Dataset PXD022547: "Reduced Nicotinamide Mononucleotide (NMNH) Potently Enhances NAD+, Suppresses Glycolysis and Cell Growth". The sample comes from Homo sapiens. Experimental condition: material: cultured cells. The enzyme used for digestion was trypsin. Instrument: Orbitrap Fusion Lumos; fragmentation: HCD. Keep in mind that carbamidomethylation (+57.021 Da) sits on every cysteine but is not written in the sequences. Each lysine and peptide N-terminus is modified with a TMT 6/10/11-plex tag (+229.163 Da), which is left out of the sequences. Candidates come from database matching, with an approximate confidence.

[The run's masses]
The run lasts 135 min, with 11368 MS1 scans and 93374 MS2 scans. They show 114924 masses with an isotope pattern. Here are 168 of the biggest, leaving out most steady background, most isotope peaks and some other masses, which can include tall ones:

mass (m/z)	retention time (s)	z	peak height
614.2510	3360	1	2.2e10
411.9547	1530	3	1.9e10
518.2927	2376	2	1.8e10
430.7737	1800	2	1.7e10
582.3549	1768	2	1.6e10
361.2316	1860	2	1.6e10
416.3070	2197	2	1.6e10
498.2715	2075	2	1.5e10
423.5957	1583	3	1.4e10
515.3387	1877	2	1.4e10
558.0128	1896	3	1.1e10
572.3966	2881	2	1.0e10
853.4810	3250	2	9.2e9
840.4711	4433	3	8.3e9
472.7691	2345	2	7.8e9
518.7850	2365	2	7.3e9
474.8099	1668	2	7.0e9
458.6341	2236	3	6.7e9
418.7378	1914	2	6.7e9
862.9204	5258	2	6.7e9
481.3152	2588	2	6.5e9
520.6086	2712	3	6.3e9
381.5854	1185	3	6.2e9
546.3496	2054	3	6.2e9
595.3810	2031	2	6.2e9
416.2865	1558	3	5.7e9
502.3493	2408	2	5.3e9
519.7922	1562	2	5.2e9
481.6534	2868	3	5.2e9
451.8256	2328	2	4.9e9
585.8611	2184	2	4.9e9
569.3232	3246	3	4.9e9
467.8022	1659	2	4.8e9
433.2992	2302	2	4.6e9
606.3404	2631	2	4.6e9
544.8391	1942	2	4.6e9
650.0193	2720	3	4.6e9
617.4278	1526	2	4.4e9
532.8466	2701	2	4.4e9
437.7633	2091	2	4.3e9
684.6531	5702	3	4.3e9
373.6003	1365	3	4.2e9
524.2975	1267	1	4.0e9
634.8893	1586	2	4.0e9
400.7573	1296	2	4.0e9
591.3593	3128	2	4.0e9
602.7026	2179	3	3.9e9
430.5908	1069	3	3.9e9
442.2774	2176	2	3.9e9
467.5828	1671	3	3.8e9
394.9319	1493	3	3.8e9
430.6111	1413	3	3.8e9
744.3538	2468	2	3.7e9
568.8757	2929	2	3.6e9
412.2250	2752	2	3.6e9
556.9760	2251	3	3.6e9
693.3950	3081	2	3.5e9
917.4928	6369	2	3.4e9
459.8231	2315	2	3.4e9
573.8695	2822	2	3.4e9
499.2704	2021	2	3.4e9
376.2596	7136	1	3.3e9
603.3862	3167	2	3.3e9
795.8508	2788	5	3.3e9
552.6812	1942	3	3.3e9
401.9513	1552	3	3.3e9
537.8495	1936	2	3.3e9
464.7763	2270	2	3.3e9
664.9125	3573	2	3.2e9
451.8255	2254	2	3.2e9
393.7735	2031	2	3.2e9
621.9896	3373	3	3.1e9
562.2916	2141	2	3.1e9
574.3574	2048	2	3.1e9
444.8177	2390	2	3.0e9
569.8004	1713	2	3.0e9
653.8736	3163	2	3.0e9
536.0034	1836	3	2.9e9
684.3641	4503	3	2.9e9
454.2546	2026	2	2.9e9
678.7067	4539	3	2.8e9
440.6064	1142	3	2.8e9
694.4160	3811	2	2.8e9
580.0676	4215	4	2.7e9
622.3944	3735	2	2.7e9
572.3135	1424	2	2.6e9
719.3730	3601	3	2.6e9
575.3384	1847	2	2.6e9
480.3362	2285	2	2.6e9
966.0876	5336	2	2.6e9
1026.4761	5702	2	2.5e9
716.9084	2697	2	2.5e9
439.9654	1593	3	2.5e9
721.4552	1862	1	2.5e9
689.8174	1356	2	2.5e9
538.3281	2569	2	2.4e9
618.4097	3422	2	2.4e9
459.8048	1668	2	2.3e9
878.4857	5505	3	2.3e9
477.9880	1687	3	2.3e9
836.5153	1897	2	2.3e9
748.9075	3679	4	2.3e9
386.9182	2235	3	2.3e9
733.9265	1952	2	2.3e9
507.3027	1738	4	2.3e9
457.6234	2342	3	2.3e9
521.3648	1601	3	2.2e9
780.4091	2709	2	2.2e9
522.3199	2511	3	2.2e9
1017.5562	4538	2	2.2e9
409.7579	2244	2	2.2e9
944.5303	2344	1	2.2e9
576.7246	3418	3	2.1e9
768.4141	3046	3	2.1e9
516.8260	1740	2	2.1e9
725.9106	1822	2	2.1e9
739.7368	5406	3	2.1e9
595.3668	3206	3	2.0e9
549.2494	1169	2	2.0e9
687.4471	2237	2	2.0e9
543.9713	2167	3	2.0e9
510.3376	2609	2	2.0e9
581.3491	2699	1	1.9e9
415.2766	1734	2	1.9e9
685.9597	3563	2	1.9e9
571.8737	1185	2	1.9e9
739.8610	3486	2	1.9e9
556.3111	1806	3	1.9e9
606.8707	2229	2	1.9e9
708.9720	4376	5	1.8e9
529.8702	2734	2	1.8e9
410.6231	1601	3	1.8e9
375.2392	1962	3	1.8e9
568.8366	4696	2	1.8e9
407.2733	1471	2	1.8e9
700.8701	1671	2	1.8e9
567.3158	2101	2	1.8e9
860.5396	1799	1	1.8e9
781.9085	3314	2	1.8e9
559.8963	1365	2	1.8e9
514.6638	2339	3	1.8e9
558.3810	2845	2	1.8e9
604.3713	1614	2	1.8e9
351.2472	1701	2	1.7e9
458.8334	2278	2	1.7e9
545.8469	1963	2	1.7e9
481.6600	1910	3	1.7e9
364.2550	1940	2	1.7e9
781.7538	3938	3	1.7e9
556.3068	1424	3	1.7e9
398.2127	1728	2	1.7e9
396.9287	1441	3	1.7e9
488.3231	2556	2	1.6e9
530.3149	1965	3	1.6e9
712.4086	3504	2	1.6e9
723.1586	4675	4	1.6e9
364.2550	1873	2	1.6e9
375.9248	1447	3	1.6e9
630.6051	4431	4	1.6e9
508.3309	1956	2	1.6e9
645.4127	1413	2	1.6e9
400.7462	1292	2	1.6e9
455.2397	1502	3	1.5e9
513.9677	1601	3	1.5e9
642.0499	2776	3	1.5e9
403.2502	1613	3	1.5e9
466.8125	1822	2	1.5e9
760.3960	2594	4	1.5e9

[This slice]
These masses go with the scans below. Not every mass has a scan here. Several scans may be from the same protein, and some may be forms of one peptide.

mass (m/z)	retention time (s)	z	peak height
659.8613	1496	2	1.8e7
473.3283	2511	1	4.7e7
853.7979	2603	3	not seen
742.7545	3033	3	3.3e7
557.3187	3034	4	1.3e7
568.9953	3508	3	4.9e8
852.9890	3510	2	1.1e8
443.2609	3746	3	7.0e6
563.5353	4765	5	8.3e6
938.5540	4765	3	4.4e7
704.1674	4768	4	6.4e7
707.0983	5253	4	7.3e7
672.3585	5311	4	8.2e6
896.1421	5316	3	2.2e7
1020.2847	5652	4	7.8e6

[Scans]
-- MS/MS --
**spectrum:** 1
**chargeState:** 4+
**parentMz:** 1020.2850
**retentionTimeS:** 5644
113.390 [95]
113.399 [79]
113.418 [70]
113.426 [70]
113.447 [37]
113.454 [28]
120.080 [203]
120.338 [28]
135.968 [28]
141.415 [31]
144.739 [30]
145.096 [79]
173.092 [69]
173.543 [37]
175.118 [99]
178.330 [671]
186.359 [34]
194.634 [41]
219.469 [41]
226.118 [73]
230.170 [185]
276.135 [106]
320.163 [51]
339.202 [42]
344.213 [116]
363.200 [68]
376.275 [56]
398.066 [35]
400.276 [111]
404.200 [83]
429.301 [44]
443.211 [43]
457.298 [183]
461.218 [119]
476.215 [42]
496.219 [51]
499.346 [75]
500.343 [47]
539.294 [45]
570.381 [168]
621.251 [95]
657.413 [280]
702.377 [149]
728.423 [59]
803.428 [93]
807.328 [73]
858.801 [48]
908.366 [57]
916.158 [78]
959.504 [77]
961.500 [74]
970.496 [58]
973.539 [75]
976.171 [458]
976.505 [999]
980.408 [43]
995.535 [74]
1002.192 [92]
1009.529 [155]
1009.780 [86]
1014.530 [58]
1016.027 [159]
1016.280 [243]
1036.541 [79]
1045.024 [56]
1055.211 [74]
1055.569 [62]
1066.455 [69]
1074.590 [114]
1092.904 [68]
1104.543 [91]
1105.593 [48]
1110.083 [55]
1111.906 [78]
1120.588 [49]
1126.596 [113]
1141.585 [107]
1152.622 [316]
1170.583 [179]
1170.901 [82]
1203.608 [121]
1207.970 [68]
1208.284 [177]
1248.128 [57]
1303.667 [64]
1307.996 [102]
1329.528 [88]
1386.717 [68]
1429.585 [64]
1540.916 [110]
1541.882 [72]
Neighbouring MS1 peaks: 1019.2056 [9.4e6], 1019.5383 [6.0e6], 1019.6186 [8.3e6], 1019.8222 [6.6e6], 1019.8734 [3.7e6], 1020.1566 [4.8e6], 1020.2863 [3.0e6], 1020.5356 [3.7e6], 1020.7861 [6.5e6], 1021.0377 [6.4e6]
Shortlist:
- NIISPPWDFREFEVEKQTAEETGLTPLETSR (confident, 99%)
Protein: Cell division cycle protein 16 homolog (CDC16, Q13042)
Matched peaks:
  120.08 Imm-F
  175.12 y1
  230.17 whole tag
  344.21 b1
  363.20 y3
  429.30 a2
  457.30 b2
  496.22 internal PPWD
  570.38 b3
  657.41 b4
  702.38 y6
  803.43 y7
  858.80 b17^3+
  916.16 b19^3+
  973.54 y9
  976.17 y23^3+
  976.51 y23^3+ iso1
  995.54 y16^2+
  1002.19 b21^3+
  1014.53 y24^3+
  1016.03 parent-NH3^4+
  1016.28 parent-NH3^4+ iso1
  1045.02 b15^2+
  1074.59 y10
  1152.62 b8
  1203.61 y11
  1207.97 y29^3+
  1303.67 y21-NH3^2+

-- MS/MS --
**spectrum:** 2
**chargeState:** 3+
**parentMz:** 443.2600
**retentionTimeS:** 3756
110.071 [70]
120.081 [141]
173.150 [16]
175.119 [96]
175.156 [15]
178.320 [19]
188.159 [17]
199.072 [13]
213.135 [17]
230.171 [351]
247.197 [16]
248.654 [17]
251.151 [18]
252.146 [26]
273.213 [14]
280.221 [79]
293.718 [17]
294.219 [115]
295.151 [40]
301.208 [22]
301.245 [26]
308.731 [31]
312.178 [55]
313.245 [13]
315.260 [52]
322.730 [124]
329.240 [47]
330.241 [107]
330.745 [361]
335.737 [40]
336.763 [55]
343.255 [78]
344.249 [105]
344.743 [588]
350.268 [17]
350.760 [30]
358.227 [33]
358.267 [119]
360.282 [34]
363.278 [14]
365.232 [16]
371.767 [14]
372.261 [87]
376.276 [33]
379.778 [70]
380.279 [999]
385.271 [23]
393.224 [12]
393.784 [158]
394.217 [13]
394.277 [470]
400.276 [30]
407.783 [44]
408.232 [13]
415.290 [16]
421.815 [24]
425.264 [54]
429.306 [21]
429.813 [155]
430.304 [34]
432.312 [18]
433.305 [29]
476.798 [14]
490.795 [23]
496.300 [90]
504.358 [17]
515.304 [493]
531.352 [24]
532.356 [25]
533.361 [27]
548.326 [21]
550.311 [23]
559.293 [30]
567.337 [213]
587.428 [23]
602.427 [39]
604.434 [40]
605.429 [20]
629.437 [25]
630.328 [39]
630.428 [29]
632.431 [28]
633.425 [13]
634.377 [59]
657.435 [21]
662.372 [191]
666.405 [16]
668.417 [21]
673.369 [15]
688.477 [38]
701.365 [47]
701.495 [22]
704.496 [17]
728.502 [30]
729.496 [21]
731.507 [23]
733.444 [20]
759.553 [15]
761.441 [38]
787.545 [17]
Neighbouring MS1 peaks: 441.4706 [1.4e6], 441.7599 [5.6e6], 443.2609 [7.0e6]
Shortlist:
- LGDFVAALHR (confident, 99%)
Protein: Atrial natriuretic peptide receptor 1 (NPR1, P16066)
Matched peaks:
  110.07 Imm-H
  120.08 Imm-F
  175.12 y1
  213.14 y3^2+
  230.17 whole tag
  248.65 y4^2+
  295.15 y2-NH3
  312.18 y2
  315.26 a1
  343.26 b1
  393.22 internal AALH
  400.28 b2
  408.23 y3-NH3
  425.26 y3
  496.30 y4
  515.30 b3
  550.31 y5-NH3
  567.34 y5
  634.38 a4
  662.37 b4
  666.41 y6
  733.44 a5
  761.44 b5

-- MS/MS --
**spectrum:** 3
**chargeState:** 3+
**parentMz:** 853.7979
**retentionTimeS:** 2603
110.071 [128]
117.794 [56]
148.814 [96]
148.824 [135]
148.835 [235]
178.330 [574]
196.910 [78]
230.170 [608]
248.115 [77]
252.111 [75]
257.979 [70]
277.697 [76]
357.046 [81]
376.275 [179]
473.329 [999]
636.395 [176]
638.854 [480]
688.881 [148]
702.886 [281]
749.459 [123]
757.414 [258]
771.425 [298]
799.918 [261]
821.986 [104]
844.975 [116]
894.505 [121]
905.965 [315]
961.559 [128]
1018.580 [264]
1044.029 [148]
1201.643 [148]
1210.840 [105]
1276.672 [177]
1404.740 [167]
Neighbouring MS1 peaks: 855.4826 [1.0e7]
Shortlist:
- TLKEACDQHGPDLYPK (confident, 99%)
Protein: Oxygen-dependent coproporphyrinogen-III oxidase, mitochondrial (CPOX, P36551)
Matched peaks:
  110.07 Imm-H
  230.17 whole tag
  376.28 y1
  473.33 y2
  636.40 y3
  638.85 b7^2+
  702.89 b8^2+
  771.43 b9^2+
  799.92 b10^2+
  905.97 b12^2+
  961.56 y6
  1018.58 y7
  1044.03 b14^2+
  1404.74 b8

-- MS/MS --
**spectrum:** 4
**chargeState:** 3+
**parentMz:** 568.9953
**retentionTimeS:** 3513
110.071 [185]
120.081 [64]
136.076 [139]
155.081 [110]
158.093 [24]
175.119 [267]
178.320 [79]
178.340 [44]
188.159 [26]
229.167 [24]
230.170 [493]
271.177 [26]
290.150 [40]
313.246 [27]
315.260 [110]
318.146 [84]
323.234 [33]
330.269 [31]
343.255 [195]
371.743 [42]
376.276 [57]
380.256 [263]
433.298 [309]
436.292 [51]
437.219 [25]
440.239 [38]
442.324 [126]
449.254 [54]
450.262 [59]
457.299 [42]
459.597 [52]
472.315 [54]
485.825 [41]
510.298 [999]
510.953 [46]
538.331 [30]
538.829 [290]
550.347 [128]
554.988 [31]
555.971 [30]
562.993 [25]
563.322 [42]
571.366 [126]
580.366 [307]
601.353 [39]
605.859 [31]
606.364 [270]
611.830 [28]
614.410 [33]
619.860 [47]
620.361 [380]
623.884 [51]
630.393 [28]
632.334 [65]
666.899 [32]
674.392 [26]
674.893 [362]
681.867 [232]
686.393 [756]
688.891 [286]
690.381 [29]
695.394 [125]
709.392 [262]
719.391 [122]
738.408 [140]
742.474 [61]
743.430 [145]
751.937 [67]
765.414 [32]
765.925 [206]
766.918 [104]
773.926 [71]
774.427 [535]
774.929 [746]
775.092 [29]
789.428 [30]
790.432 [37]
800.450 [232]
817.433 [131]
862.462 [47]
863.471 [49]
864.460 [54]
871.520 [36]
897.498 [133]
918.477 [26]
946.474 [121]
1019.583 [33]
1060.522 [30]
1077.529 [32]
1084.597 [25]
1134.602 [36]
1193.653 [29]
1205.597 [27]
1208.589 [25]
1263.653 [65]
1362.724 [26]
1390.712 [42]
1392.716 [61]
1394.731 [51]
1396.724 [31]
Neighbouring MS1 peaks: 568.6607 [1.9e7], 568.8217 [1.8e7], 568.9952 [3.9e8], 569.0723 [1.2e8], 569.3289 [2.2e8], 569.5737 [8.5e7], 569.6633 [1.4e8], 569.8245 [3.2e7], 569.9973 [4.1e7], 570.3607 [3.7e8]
Shortlist:
- LVEDMENKIR (confident, 99%)
Protein: F-actin-capping protein subunit beta (CAPZB, P47756)
Matched peaks:
  158.09 y1-NH3
  175.12 y1
  230.17 whole tag
  271.18 y2-NH3
  315.26 a1
  323.23 y3^2+
  343.26 b1
  371.74 y4-NH3^2+
  380.26 y4^2+
  442.32 b2
  510.30 y6^2+
  562.99 parent-H2O^3+
  563.32 parent-NH3^3+
  571.37 b3
  601.35 internal ENK
  632.33 y8^2+
  681.87 y9^2+
  686.39 b4
  709.39 b8^2+
  742.47 y4-NH3
  817.43 b5
  871.52 y5-NH3
  918.48 a6
  946.47 b6
  1019.58 y6
  1060.52 b7
  1263.65 y8
  1362.72 y9
Probably mixed in: INFDKYHPGYFGK (4+, m/z 569.07): y1 376.28, y2 433.30, b2 457.30, y3 580.37, b4 719.39, y4 743.43, y5 800.45, y6 897.50

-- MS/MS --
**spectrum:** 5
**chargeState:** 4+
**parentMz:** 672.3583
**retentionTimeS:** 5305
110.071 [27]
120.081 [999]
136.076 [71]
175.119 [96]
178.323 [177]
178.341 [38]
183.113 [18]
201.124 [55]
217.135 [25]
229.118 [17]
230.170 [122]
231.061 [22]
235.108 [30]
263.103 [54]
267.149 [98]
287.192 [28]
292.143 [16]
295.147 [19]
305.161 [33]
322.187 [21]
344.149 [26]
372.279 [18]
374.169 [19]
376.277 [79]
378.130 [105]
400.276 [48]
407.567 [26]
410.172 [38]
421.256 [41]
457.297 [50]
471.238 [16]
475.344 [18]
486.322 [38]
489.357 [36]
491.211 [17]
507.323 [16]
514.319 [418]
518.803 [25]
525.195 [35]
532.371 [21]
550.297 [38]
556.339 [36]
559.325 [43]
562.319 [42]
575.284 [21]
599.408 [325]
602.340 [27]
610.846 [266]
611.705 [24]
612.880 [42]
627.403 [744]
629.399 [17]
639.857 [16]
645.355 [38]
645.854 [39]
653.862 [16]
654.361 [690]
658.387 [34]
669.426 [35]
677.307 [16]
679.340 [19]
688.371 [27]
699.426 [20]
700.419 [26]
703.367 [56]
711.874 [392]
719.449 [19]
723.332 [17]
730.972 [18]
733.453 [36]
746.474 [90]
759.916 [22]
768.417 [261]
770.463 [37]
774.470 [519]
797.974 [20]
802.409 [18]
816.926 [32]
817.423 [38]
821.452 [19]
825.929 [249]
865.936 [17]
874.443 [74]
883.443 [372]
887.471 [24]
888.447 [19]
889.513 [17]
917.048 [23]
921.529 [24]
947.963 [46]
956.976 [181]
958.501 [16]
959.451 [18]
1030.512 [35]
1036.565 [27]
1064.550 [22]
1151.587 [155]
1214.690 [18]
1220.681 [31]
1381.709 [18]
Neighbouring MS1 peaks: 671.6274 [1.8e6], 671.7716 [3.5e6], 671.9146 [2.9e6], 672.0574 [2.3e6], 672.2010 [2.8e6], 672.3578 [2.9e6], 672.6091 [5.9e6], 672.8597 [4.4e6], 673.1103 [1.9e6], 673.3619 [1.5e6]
Shortlist:
- GIGGIFFDDLDSPSKEEVFR (confident, 99%)
Protein: Oxygen-dependent coproporphyrinogen-III oxidase, mitochondrial (CPOX, P36551)
Matched peaks:
  120.08 Imm-F
  175.12 y1
  201.12 internal DL-CO
  229.12 internal DL
  230.17 whole tag
  231.06 internal DD
  235.11 internal FD-CO
  263.10 internal FD
  287.19 b1
  305.16 y2-NH3
  322.19 y2
  372.28 a2
  378.13 internal FDD
  400.28 b2
  407.57 y8^3+
  410.17 internal FFD
  421.26 y3
  457.30 b3
  486.32 a4
  491.21 internal FDDL
  514.32 b4
  518.80 y6^2+
  525.20 internal FFDD
  550.30 y4
  562.32 y7^2+
  599.41 a5
  610.85 y8^2+
  627.40 b5
  645.36 y9-H2O^2+
  645.85 y9-NH3^2+
  654.36 y9^2+
  679.34 y5
  703.37 y10-NH3^2+
  711.87 y10^2+
  746.47 a6
  768.42 y11^2+
  774.47 b6
  816.93 y12-H2O^2+
  817.42 y12-NH3^2+
  825.93 y12^2+
  874.44 y13-H2O^2+
  883.44 y13^2+
  947.96 y14-H2O^2+
  956.98 y14^2+
  1030.51 y15^2+
  1036.57 b8
  1151.59 b9
  1220.68 y8

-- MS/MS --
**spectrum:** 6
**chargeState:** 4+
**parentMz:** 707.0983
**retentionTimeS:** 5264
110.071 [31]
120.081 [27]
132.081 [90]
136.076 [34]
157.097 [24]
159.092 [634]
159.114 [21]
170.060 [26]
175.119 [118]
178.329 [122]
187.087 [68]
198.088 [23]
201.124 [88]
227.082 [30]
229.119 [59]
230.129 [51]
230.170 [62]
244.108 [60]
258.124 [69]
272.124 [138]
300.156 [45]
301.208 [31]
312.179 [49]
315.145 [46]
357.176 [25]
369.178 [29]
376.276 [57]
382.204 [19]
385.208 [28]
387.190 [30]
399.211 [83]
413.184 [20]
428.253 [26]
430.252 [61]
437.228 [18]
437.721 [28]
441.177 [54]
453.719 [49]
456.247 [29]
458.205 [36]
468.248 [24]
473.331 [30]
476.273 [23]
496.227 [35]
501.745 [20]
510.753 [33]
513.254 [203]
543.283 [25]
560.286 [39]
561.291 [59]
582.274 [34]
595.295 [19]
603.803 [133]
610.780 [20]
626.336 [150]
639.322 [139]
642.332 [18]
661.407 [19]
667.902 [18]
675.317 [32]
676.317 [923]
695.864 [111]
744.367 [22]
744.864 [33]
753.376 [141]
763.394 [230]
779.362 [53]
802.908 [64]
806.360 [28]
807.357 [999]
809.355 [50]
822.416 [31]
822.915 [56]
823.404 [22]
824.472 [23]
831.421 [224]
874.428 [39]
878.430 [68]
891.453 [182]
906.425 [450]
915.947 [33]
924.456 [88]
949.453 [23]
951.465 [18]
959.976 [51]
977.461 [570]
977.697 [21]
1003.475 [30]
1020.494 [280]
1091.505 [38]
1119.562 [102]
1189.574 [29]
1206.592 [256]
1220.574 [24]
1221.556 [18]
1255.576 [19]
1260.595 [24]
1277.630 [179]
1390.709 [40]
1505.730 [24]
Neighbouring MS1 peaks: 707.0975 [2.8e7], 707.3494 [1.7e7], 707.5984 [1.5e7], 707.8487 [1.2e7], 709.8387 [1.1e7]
Shortlist: none found
Part of the spectrum fits: AEMDMVAWGVDLASVEQHINSHR (4+, m/z 706.85): y1 175.12, y2 312.18, y3 399.21, b2 430.25, y4 513.25, b3 561.29, y5 626.34, b4 676.32, y6 763.39, b5 807.36, y7 891.45, b6 906.43, b7 977.46, y8 1020.49, y9 1119.56, y10 1206.59, y11 1277.63

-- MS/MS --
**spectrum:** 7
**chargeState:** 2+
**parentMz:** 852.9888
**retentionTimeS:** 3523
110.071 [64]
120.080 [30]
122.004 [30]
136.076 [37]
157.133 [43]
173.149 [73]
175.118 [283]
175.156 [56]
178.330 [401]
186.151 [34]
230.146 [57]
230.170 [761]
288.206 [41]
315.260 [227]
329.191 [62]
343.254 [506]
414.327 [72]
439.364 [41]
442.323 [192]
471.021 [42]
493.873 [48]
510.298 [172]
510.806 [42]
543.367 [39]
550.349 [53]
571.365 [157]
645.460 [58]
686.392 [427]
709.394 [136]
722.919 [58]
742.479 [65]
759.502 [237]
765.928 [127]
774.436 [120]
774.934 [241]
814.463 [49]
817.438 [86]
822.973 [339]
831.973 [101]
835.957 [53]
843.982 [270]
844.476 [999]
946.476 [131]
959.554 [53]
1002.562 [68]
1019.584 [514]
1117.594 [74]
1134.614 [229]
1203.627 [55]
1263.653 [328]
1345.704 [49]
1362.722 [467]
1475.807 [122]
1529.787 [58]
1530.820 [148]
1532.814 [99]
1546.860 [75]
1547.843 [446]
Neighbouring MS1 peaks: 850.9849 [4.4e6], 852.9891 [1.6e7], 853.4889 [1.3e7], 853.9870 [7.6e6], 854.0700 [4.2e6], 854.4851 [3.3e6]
Same neutral mass as scan 4, at another charge and at about the same time. The peaks in common include scan 4's b5, b6, b8^2+, y1, y6, y6^2+, y8 and y9.
Shortlist:
- LVEDMENKIR (confident, 99%)
Protein: F-actin-capping protein subunit beta (CAPZB, P47756)
Matched peaks:
  175.12 y1
  230.17 whole tag
  288.21 y2
  315.26 a1
  343.25 b1
  414.33 a2
  442.32 b2
  510.30 y6^2+
  543.37 a3
  571.37 b3
  645.46 y3
  686.39 b4
  709.39 b8^2+
  742.48 y4-NH3
  759.50 y4
  765.93 b9^2+
  817.44 b5
  843.98 parent-H2O^2+
  844.48 parent-NH3^2+
  946.48 b6
  1002.56 y6-NH3
  1019.58 y6
  1117.59 y7-NH3
  1134.61 y7
  1263.65 y8
  1345.70 y9-NH3
  1362.72 y9

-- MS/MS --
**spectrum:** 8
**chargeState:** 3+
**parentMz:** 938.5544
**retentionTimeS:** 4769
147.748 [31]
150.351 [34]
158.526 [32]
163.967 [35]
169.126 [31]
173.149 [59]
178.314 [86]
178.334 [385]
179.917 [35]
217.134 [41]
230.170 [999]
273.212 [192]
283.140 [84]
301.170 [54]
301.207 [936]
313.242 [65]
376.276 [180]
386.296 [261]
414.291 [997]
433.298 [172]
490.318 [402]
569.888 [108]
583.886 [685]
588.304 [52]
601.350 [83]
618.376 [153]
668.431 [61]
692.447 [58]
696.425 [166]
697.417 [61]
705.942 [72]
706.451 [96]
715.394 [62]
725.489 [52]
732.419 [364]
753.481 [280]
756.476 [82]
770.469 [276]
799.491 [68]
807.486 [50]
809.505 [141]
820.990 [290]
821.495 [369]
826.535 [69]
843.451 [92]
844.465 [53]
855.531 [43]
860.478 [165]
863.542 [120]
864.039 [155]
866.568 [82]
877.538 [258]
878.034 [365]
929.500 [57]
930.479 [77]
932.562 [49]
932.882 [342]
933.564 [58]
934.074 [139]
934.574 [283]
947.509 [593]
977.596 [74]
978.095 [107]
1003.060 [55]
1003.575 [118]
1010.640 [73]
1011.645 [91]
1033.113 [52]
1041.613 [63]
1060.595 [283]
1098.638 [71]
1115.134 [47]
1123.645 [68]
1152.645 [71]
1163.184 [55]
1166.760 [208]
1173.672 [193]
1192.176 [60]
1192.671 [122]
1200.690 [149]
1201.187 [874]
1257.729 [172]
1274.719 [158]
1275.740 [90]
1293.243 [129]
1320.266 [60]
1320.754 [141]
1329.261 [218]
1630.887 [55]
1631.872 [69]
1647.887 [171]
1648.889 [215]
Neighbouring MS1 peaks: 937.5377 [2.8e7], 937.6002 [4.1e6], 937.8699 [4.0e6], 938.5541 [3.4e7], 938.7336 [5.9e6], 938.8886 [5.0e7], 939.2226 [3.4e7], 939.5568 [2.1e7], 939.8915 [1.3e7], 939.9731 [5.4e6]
Shortlist:
- ALPGQLKPFETLLSQNQGGK (confident, 99%)
Protein: Glutathione S-transferase P (GSTP1, P09211)
Matched peaks:
  230.17 whole tag
  273.21 a1
  283.14 internal PGQ
  301.21 b1
  376.28 y1
  386.30 a2
  414.29 b2
  433.30 y2
  490.32 y3
  583.89 b7^2+
  588.30 internal PFETL
  601.35 y4-NH3
  618.38 y4
  668.43 a5
  696.43 b5
  705.94 b9^2+
  715.39 y5-NH3
  732.42 y5
  753.48 internal PGQLK
  770.47 b10^2+
  809.51 b6
  820.99 b11^2+
  821.50 b11^2+ iso1
  843.45 y6-NH3
  860.48 y6
  877.54 b12^2+
  878.03 b12^2+ iso1
  929.50 y7-H2O
  930.48 y7-NH3
  932.88 parent-NH3^3+
  934.07 b13^2+
  934.57 b13^2+ iso1
  947.51 y7
  977.60 b14^2+
  978.10 b14^2+ iso1
  1033.11 b15-NH3^2+
  1041.61 b15^2+
  1060.60 y8
  1098.64 b16^2+
  1115.13 y16-NH3^2+
  1123.65 y16^2+
  1166.76 b7
  1173.67 y9
  1192.18 y18-NH3^2+
  1192.67 y18-NH3^2+ iso1
  1200.69 y18^2+
  1274.72 y10
  1647.89 y13
  1648.89 y13 iso1

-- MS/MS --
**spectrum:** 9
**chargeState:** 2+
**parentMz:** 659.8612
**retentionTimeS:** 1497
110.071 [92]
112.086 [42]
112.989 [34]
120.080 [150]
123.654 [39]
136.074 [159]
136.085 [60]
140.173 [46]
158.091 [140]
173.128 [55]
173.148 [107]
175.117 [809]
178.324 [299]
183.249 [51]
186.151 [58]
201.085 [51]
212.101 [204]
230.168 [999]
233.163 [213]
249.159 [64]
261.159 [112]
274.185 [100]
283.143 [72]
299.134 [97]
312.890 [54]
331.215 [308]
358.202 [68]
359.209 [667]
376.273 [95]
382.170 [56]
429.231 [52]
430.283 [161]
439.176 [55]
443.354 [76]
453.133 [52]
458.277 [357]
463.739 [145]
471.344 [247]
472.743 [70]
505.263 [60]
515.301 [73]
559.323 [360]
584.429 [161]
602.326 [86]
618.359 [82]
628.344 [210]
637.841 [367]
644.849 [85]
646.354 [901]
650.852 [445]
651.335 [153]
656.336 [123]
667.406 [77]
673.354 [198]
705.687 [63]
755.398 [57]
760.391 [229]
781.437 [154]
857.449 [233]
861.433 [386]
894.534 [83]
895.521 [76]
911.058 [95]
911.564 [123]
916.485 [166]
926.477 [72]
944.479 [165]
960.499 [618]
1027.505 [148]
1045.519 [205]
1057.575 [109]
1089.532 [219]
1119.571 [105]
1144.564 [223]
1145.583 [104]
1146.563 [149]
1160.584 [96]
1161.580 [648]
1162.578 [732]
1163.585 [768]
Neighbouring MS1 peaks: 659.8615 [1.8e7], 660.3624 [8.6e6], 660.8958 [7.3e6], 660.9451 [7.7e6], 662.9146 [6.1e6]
Shortlist:
- EVTSPNSTVR (confident, 99%)
Protein: Transformation/transcription domain-associated protein (TRRAP, Q9Y4A5)
Matched peaks:
  112.09 Imm-R-NH3
  158.09 y1-NH3
  175.12 y1
  212.10 internal PN
  230.17 whole tag
  274.19 y2
  299.13 internal SPN
  331.22 a1
  358.20 y3-NH3
  359.21 b1
  430.28 a2
  458.28 b2
  559.32 b3
  618.36 a4
  628.34 b4-H2O
  646.35 b4
  650.85 parent-H2O^2+
  656.34 y6-NH3
  673.35 y6
  760.39 y7
  857.45 b6
  861.43 y8
  916.49 a7
  926.48 b7-H2O
  944.48 b7
  960.50 y9
  1045.52 b8

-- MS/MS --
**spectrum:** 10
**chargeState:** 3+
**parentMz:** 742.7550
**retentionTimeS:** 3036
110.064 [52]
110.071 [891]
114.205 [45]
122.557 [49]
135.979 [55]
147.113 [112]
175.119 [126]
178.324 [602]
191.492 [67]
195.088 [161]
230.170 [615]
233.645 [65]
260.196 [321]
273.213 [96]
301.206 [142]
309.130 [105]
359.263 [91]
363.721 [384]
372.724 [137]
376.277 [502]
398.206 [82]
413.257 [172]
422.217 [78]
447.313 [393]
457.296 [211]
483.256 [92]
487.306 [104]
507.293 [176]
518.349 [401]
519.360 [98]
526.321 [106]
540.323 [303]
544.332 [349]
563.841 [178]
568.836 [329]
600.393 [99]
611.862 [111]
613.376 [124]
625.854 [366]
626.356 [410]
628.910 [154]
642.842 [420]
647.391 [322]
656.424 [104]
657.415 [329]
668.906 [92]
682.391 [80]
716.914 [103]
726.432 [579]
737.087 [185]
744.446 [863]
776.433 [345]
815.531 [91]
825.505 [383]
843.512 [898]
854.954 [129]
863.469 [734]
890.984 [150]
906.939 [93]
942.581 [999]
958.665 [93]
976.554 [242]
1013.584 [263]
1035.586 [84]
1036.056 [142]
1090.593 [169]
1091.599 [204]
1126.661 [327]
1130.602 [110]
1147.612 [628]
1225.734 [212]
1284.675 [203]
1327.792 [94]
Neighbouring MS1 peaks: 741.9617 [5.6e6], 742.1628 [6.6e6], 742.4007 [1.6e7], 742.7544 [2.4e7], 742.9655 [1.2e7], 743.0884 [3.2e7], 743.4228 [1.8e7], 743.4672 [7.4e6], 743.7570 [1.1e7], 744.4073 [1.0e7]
Shortlist:
- AGVSISVVHGNLSEEAAK (confident, 99%)
Protein: Oxygen-dependent coproporphyrinogen-III oxidase, mitochondrial (CPOX, P36551)
Matched peaks:
  110.07 Imm-H
  195.09 internal HG
  230.17 whole tag
  273.21 a1
  301.21 b1
  309.13 internal HGN
  376.28 y1
  422.22 internal HGNL
  447.31 y2
  457.30 b3
  518.35 y3
  526.32 b4-H2O
  540.32 b9^2+
  544.33 b4
  568.84 b10^2+
  625.85 b11^2+
  626.36 b11^2+ iso1
  642.84 y10^2+
  647.39 y4
  657.42 b5
  682.39 b12^2+
  716.91 b13-H2O^2+
  726.43 b6-H2O
  737.09 parent-NH3^3+
  744.45 b6
  776.43 y5
  825.51 b7-H2O
  843.51 b7
  854.95 b15^2+
  863.47 y6
  942.58 b8
  976.55 y7
  1090.59 y8
  1091.60 y8 iso1
  1130.60 y9-NH3
  1147.61 y9
  1284.68 y10

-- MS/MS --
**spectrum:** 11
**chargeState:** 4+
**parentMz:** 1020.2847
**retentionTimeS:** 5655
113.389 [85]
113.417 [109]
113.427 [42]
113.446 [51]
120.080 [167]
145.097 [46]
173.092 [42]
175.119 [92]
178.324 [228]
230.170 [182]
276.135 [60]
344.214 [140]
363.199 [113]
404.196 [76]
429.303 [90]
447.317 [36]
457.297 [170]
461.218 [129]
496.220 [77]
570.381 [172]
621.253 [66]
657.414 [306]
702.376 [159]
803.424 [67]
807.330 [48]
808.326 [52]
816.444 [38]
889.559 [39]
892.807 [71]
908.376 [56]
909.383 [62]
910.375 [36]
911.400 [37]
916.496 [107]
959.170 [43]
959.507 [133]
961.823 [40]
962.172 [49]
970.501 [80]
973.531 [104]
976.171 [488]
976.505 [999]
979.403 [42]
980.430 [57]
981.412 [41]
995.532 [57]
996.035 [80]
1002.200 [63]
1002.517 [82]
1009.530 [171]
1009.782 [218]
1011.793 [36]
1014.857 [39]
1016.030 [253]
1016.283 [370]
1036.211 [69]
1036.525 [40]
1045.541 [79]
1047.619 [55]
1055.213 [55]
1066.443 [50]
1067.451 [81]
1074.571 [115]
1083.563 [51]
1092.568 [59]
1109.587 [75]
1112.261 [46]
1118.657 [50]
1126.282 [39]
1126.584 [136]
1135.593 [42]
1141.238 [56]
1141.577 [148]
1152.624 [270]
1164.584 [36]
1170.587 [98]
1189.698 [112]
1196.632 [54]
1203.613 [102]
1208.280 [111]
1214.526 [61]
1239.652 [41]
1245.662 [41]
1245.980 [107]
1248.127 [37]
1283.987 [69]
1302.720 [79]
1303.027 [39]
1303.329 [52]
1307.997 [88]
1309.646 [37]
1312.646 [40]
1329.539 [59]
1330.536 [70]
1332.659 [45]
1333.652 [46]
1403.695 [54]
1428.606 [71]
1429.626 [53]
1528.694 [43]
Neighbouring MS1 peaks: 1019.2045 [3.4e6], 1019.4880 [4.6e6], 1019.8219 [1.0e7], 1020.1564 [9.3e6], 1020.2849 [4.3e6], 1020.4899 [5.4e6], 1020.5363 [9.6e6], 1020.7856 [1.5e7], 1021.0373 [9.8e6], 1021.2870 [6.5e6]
The same precursor as scan 1 and at about the same time. Shared peaks include scan 1's y3, y6, y7, y9, y10, y11, y16^2+ and y23^3+.
Shortlist:
- NIISPPWDFREFEVEKQTAEETGLTPLETSR (confident, 99%)
Protein: Cell division cycle protein 16 homolog (CDC16, Q13042)
Matched peaks:
  120.08 Imm-F
  175.12 y1
  230.17 whole tag
  344.21 b1
  363.20 y3
  429.30 a2
  457.30 b2
  496.22 internal PPWD
  570.38 b3
  657.41 b4
  702.38 y6
  803.42 y7
  916.50 y8
  959.17 b20^3+
  959.51 b20^3+ iso1
  973.53 y9
  976.17 y23^3+
  976.51 y23^3+ iso1
  995.53 y16^2+
  996.04 y16^2+ iso1
  1016.03 parent-NH3^4+
  1016.28 parent-NH3^4+ iso1
  1036.53 b15-NH3^2+
  1074.57 y10
  1092.57 b24^3+
  1109.59 y18^2+
  1135.59 b8-NH3
  1141.24 y27^3+
  1141.58 y27^3+ iso1
  1152.62 b8
  1203.61 y11
  1332.66 y12
  1333.65 y12 iso1
  1403.70 y13

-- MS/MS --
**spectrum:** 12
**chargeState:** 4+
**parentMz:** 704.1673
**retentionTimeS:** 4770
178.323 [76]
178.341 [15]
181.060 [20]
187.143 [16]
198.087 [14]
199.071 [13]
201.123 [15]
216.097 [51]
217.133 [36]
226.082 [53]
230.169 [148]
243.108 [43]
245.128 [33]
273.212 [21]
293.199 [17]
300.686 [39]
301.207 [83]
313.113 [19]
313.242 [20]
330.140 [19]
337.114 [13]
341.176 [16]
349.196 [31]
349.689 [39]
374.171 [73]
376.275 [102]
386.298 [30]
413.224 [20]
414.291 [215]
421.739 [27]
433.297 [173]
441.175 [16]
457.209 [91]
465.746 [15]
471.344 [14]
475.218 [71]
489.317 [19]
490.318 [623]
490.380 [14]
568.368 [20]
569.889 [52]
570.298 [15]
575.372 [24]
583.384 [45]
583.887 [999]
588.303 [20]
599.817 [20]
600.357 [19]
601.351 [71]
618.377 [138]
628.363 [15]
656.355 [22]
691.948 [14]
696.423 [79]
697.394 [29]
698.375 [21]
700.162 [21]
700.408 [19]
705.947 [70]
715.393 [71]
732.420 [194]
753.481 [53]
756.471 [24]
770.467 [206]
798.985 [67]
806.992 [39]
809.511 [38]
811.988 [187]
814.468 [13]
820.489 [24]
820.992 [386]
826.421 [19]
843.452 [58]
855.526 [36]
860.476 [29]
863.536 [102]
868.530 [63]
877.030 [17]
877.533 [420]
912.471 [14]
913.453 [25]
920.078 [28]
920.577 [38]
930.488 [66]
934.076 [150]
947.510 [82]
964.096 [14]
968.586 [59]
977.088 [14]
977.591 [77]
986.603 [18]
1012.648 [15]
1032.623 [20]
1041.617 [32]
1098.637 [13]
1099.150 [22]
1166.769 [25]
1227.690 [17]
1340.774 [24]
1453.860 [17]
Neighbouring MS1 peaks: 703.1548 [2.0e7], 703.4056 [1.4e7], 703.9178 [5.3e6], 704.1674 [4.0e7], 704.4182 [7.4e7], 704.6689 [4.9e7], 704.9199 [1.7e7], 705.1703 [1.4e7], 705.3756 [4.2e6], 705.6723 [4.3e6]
Same neutral mass as scan 8, in a different charge state and at about the same time. Recurring here: scan 8's b16^2+, y1, y2, y3, y4, y5, y6 and y7.
Shortlist:
- ALPGQLKPFETLLSQNQGGK (confident, 99%)
Protein: Glutathione S-transferase P (GSTP1, P09211)
Matched peaks:
  198.09 internal SQ-H2O
  201.12 internal LS
  216.10 internal SQ
  217.13 internal PF-CO
  230.17 whole tag
  243.11 internal QN
  245.13 internal PF
  273.21 a1
  301.21 b1
  330.14 internal SQN
  374.17 internal PFE
  376.28 y1
  386.30 a2
  414.29 b2
  433.30 y2
  465.75 y7-NH3^2+
  475.22 internal PFET
  490.32 y3
  568.37 b4
  575.37 b7-NH3^2+
  583.89 b7^2+
  588.30 internal PFETL
  601.35 y4-NH3
  618.38 y4
  696.42 b5
  705.95 b9^2+
  715.39 y5-NH3
  732.42 y5
  753.48 internal PGQLK
  770.47 b10^2+
  809.51 b6
  811.99 b11-H2O^2+
  820.99 b11^2+
  843.45 y6-NH3
  860.48 y6
  868.53 b12-H2O^2+
  877.53 b12^2+
  930.49 y7-NH3
  934.08 b13^2+
  947.51 y7
  968.59 b14-H2O^2+
  977.59 b14^2+
  1032.62 b15-H2O^2+
  1041.62 b15^2+
  1098.64 b16^2+
  1166.77 b7

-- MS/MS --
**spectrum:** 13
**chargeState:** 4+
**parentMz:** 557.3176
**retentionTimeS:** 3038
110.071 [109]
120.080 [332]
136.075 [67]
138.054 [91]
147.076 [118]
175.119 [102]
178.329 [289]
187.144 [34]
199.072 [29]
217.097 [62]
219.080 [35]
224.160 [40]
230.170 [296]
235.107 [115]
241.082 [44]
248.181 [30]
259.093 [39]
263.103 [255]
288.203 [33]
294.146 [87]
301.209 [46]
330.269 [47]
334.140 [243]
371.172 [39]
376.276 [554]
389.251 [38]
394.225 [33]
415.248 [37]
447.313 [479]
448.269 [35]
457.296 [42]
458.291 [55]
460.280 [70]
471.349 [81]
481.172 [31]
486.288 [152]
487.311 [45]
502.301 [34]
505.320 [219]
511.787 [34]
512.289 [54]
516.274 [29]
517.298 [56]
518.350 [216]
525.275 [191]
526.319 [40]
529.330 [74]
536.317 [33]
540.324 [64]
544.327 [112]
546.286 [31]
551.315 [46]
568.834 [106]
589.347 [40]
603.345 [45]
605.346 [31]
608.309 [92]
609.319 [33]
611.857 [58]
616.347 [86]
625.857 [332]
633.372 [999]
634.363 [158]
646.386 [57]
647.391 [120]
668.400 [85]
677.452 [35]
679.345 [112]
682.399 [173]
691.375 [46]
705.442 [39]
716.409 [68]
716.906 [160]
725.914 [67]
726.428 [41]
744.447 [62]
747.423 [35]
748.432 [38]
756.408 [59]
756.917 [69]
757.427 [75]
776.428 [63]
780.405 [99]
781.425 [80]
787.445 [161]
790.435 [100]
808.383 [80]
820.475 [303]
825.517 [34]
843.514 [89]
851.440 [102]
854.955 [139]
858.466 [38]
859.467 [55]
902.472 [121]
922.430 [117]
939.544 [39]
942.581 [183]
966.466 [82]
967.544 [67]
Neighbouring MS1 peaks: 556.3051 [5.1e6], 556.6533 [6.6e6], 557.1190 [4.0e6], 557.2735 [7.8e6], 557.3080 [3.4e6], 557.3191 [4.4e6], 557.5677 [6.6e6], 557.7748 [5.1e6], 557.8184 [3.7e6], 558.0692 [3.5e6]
The same neutral mass as scan 10, in a different charge state and at about the same time. Recurring here: scan 10's b11^2+, b12^2+, b15^2+, y1, y2, y3, y4 and y5.
Shortlist:
- AGVSISVVHGNLSEEAAK (confident, 99%)
Protein: Oxygen-dependent coproporphyrinogen-III oxidase, mitochondrial (CPOX, P36551)
Matched peaks:
  110.07 Imm-H
  224.16 y2^2+
  230.17 whole tag
  301.21 b1
  376.28 y1
  447.31 y2
  457.30 b3
  518.35 y3
  526.32 b4-H2O
  540.32 b9^2+
  544.33 b4
  568.83 b10^2+
  625.86 b11^2+
  647.39 y4
  682.40 b12^2+
  716.91 b13-H2O^2+
  725.91 b13^2+
  726.43 b6-H2O
  744.45 b6
  776.43 y5
  781.43 b14-H2O^2+
  790.44 b14^2+
  843.51 b7
  854.96 b15^2+
  942.58 b8

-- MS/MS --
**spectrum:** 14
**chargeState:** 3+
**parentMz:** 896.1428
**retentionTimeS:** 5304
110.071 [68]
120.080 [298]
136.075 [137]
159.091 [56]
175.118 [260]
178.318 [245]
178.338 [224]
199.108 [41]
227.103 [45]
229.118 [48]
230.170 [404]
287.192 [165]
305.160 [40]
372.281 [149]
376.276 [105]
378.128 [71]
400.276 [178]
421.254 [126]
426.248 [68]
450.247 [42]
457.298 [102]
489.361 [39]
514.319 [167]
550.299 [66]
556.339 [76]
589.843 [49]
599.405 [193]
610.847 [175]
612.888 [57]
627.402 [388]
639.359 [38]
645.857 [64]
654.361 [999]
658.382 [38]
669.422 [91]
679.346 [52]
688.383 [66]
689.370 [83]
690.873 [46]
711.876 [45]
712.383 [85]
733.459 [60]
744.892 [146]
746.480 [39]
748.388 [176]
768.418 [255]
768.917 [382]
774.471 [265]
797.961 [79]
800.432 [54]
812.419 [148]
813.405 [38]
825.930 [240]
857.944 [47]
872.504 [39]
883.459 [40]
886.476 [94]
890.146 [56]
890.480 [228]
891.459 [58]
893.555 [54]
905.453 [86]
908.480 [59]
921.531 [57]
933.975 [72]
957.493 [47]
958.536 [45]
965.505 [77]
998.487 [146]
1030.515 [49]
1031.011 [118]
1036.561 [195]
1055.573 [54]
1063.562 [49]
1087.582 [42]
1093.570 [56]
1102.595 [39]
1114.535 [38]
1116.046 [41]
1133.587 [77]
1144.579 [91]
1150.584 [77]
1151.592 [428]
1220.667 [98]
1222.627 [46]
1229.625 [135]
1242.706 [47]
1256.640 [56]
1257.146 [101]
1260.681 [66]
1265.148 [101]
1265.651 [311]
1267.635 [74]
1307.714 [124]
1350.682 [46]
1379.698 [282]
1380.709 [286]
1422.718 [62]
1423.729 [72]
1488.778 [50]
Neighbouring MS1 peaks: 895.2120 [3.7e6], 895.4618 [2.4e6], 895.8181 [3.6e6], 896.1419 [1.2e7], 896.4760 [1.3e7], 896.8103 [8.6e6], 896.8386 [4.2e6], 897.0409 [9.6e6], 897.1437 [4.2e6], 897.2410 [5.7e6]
Same neutral mass as scan 5, in a different charge state and at about the same time. The peaks in common include that scan's y4, y5, y8^2+, y9^2+, y10^2+, y11^2+, y12^2+ and y15^2+.
Shortlist:
- GIGGIFFDDLDSPSKEEVFR (confident, 99%)
Protein: Oxygen-dependent coproporphyrinogen-III oxidase, mitochondrial (CPOX, P36551)
Matched peaks:
  120.08 Imm-F
  175.12 y1
  229.12 internal DL
  230.17 whole tag
  287.19 b1
  305.16 y2-NH3
  372.28 a2
  378.13 internal FDD
  400.28 b2
  421.25 y3
  457.30 b3
  514.32 b4
  550.30 y4
  599.41 a5
  610.85 y8^2+
  627.40 b5
  654.36 y9^2+
  679.35 y5
  711.88 y10^2+
  746.48 a6
  768.42 y11^2+
  768.92 y11^2+ iso1
  774.47 b6
  800.43 internal PSKEE
  825.93 y12^2+
  890.15 parent-H2O^3+
  921.53 b7
  1030.52 y15^2+
  1031.01 y15^2+ iso1
  1036.56 b8
  1133.59 b17^2+
  1151.59 b9
  1307.71 y9
  1379.70 b11
  1380.71 b11 iso1

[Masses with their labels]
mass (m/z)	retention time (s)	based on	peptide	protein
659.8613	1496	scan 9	EVTSPNSTVR	TRRAP
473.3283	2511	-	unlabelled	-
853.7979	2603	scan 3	TLKEACDQHGPDLYPK	CPOX
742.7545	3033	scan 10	AGVSISVVHGNLSEEAAK	CPOX
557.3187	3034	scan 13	AGVSISVVHGNLSEEAAK	CPOX
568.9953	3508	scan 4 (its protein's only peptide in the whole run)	LVEDMENKIR	CAPZB (rests on one peptide)
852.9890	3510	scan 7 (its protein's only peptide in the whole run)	LVEDMENKIR	CAPZB (rests on one peptide)
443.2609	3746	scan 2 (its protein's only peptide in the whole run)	LGDFVAALHR	NPR1 (rests on one peptide)
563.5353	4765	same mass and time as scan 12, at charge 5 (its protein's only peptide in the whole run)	ALPGQLKPFETLLSQNQGGK	GSTP1 (rests on one peptide)
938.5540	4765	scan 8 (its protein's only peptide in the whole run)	ALPGQLKPFETLLSQNQGGK	GSTP1 (rests on one peptide)
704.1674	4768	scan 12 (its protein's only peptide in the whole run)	ALPGQLKPFETLLSQNQGGK	GSTP1 (rests on one peptide)
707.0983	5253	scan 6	unlabelled	-
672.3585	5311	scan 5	GIGGIFFDDLDSPSKEEVFR	CPOX
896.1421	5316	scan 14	GIGGIFFDDLDSPSKEEVFR	CPOX
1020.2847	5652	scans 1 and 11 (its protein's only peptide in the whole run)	NIISPPWDFREFEVEKQTAEETGLTPLETSR	CDC16 (rests on one peptide)

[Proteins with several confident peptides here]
- Scans 3, 5, 10, 13 and 14: 3 peptides of Oxygen-dependent coproporphyrinogen-III oxidase, mitochondrial (CPOX, P36551). These scans cover residues 203-220, 299-314 and 333-352 of its 454 residues.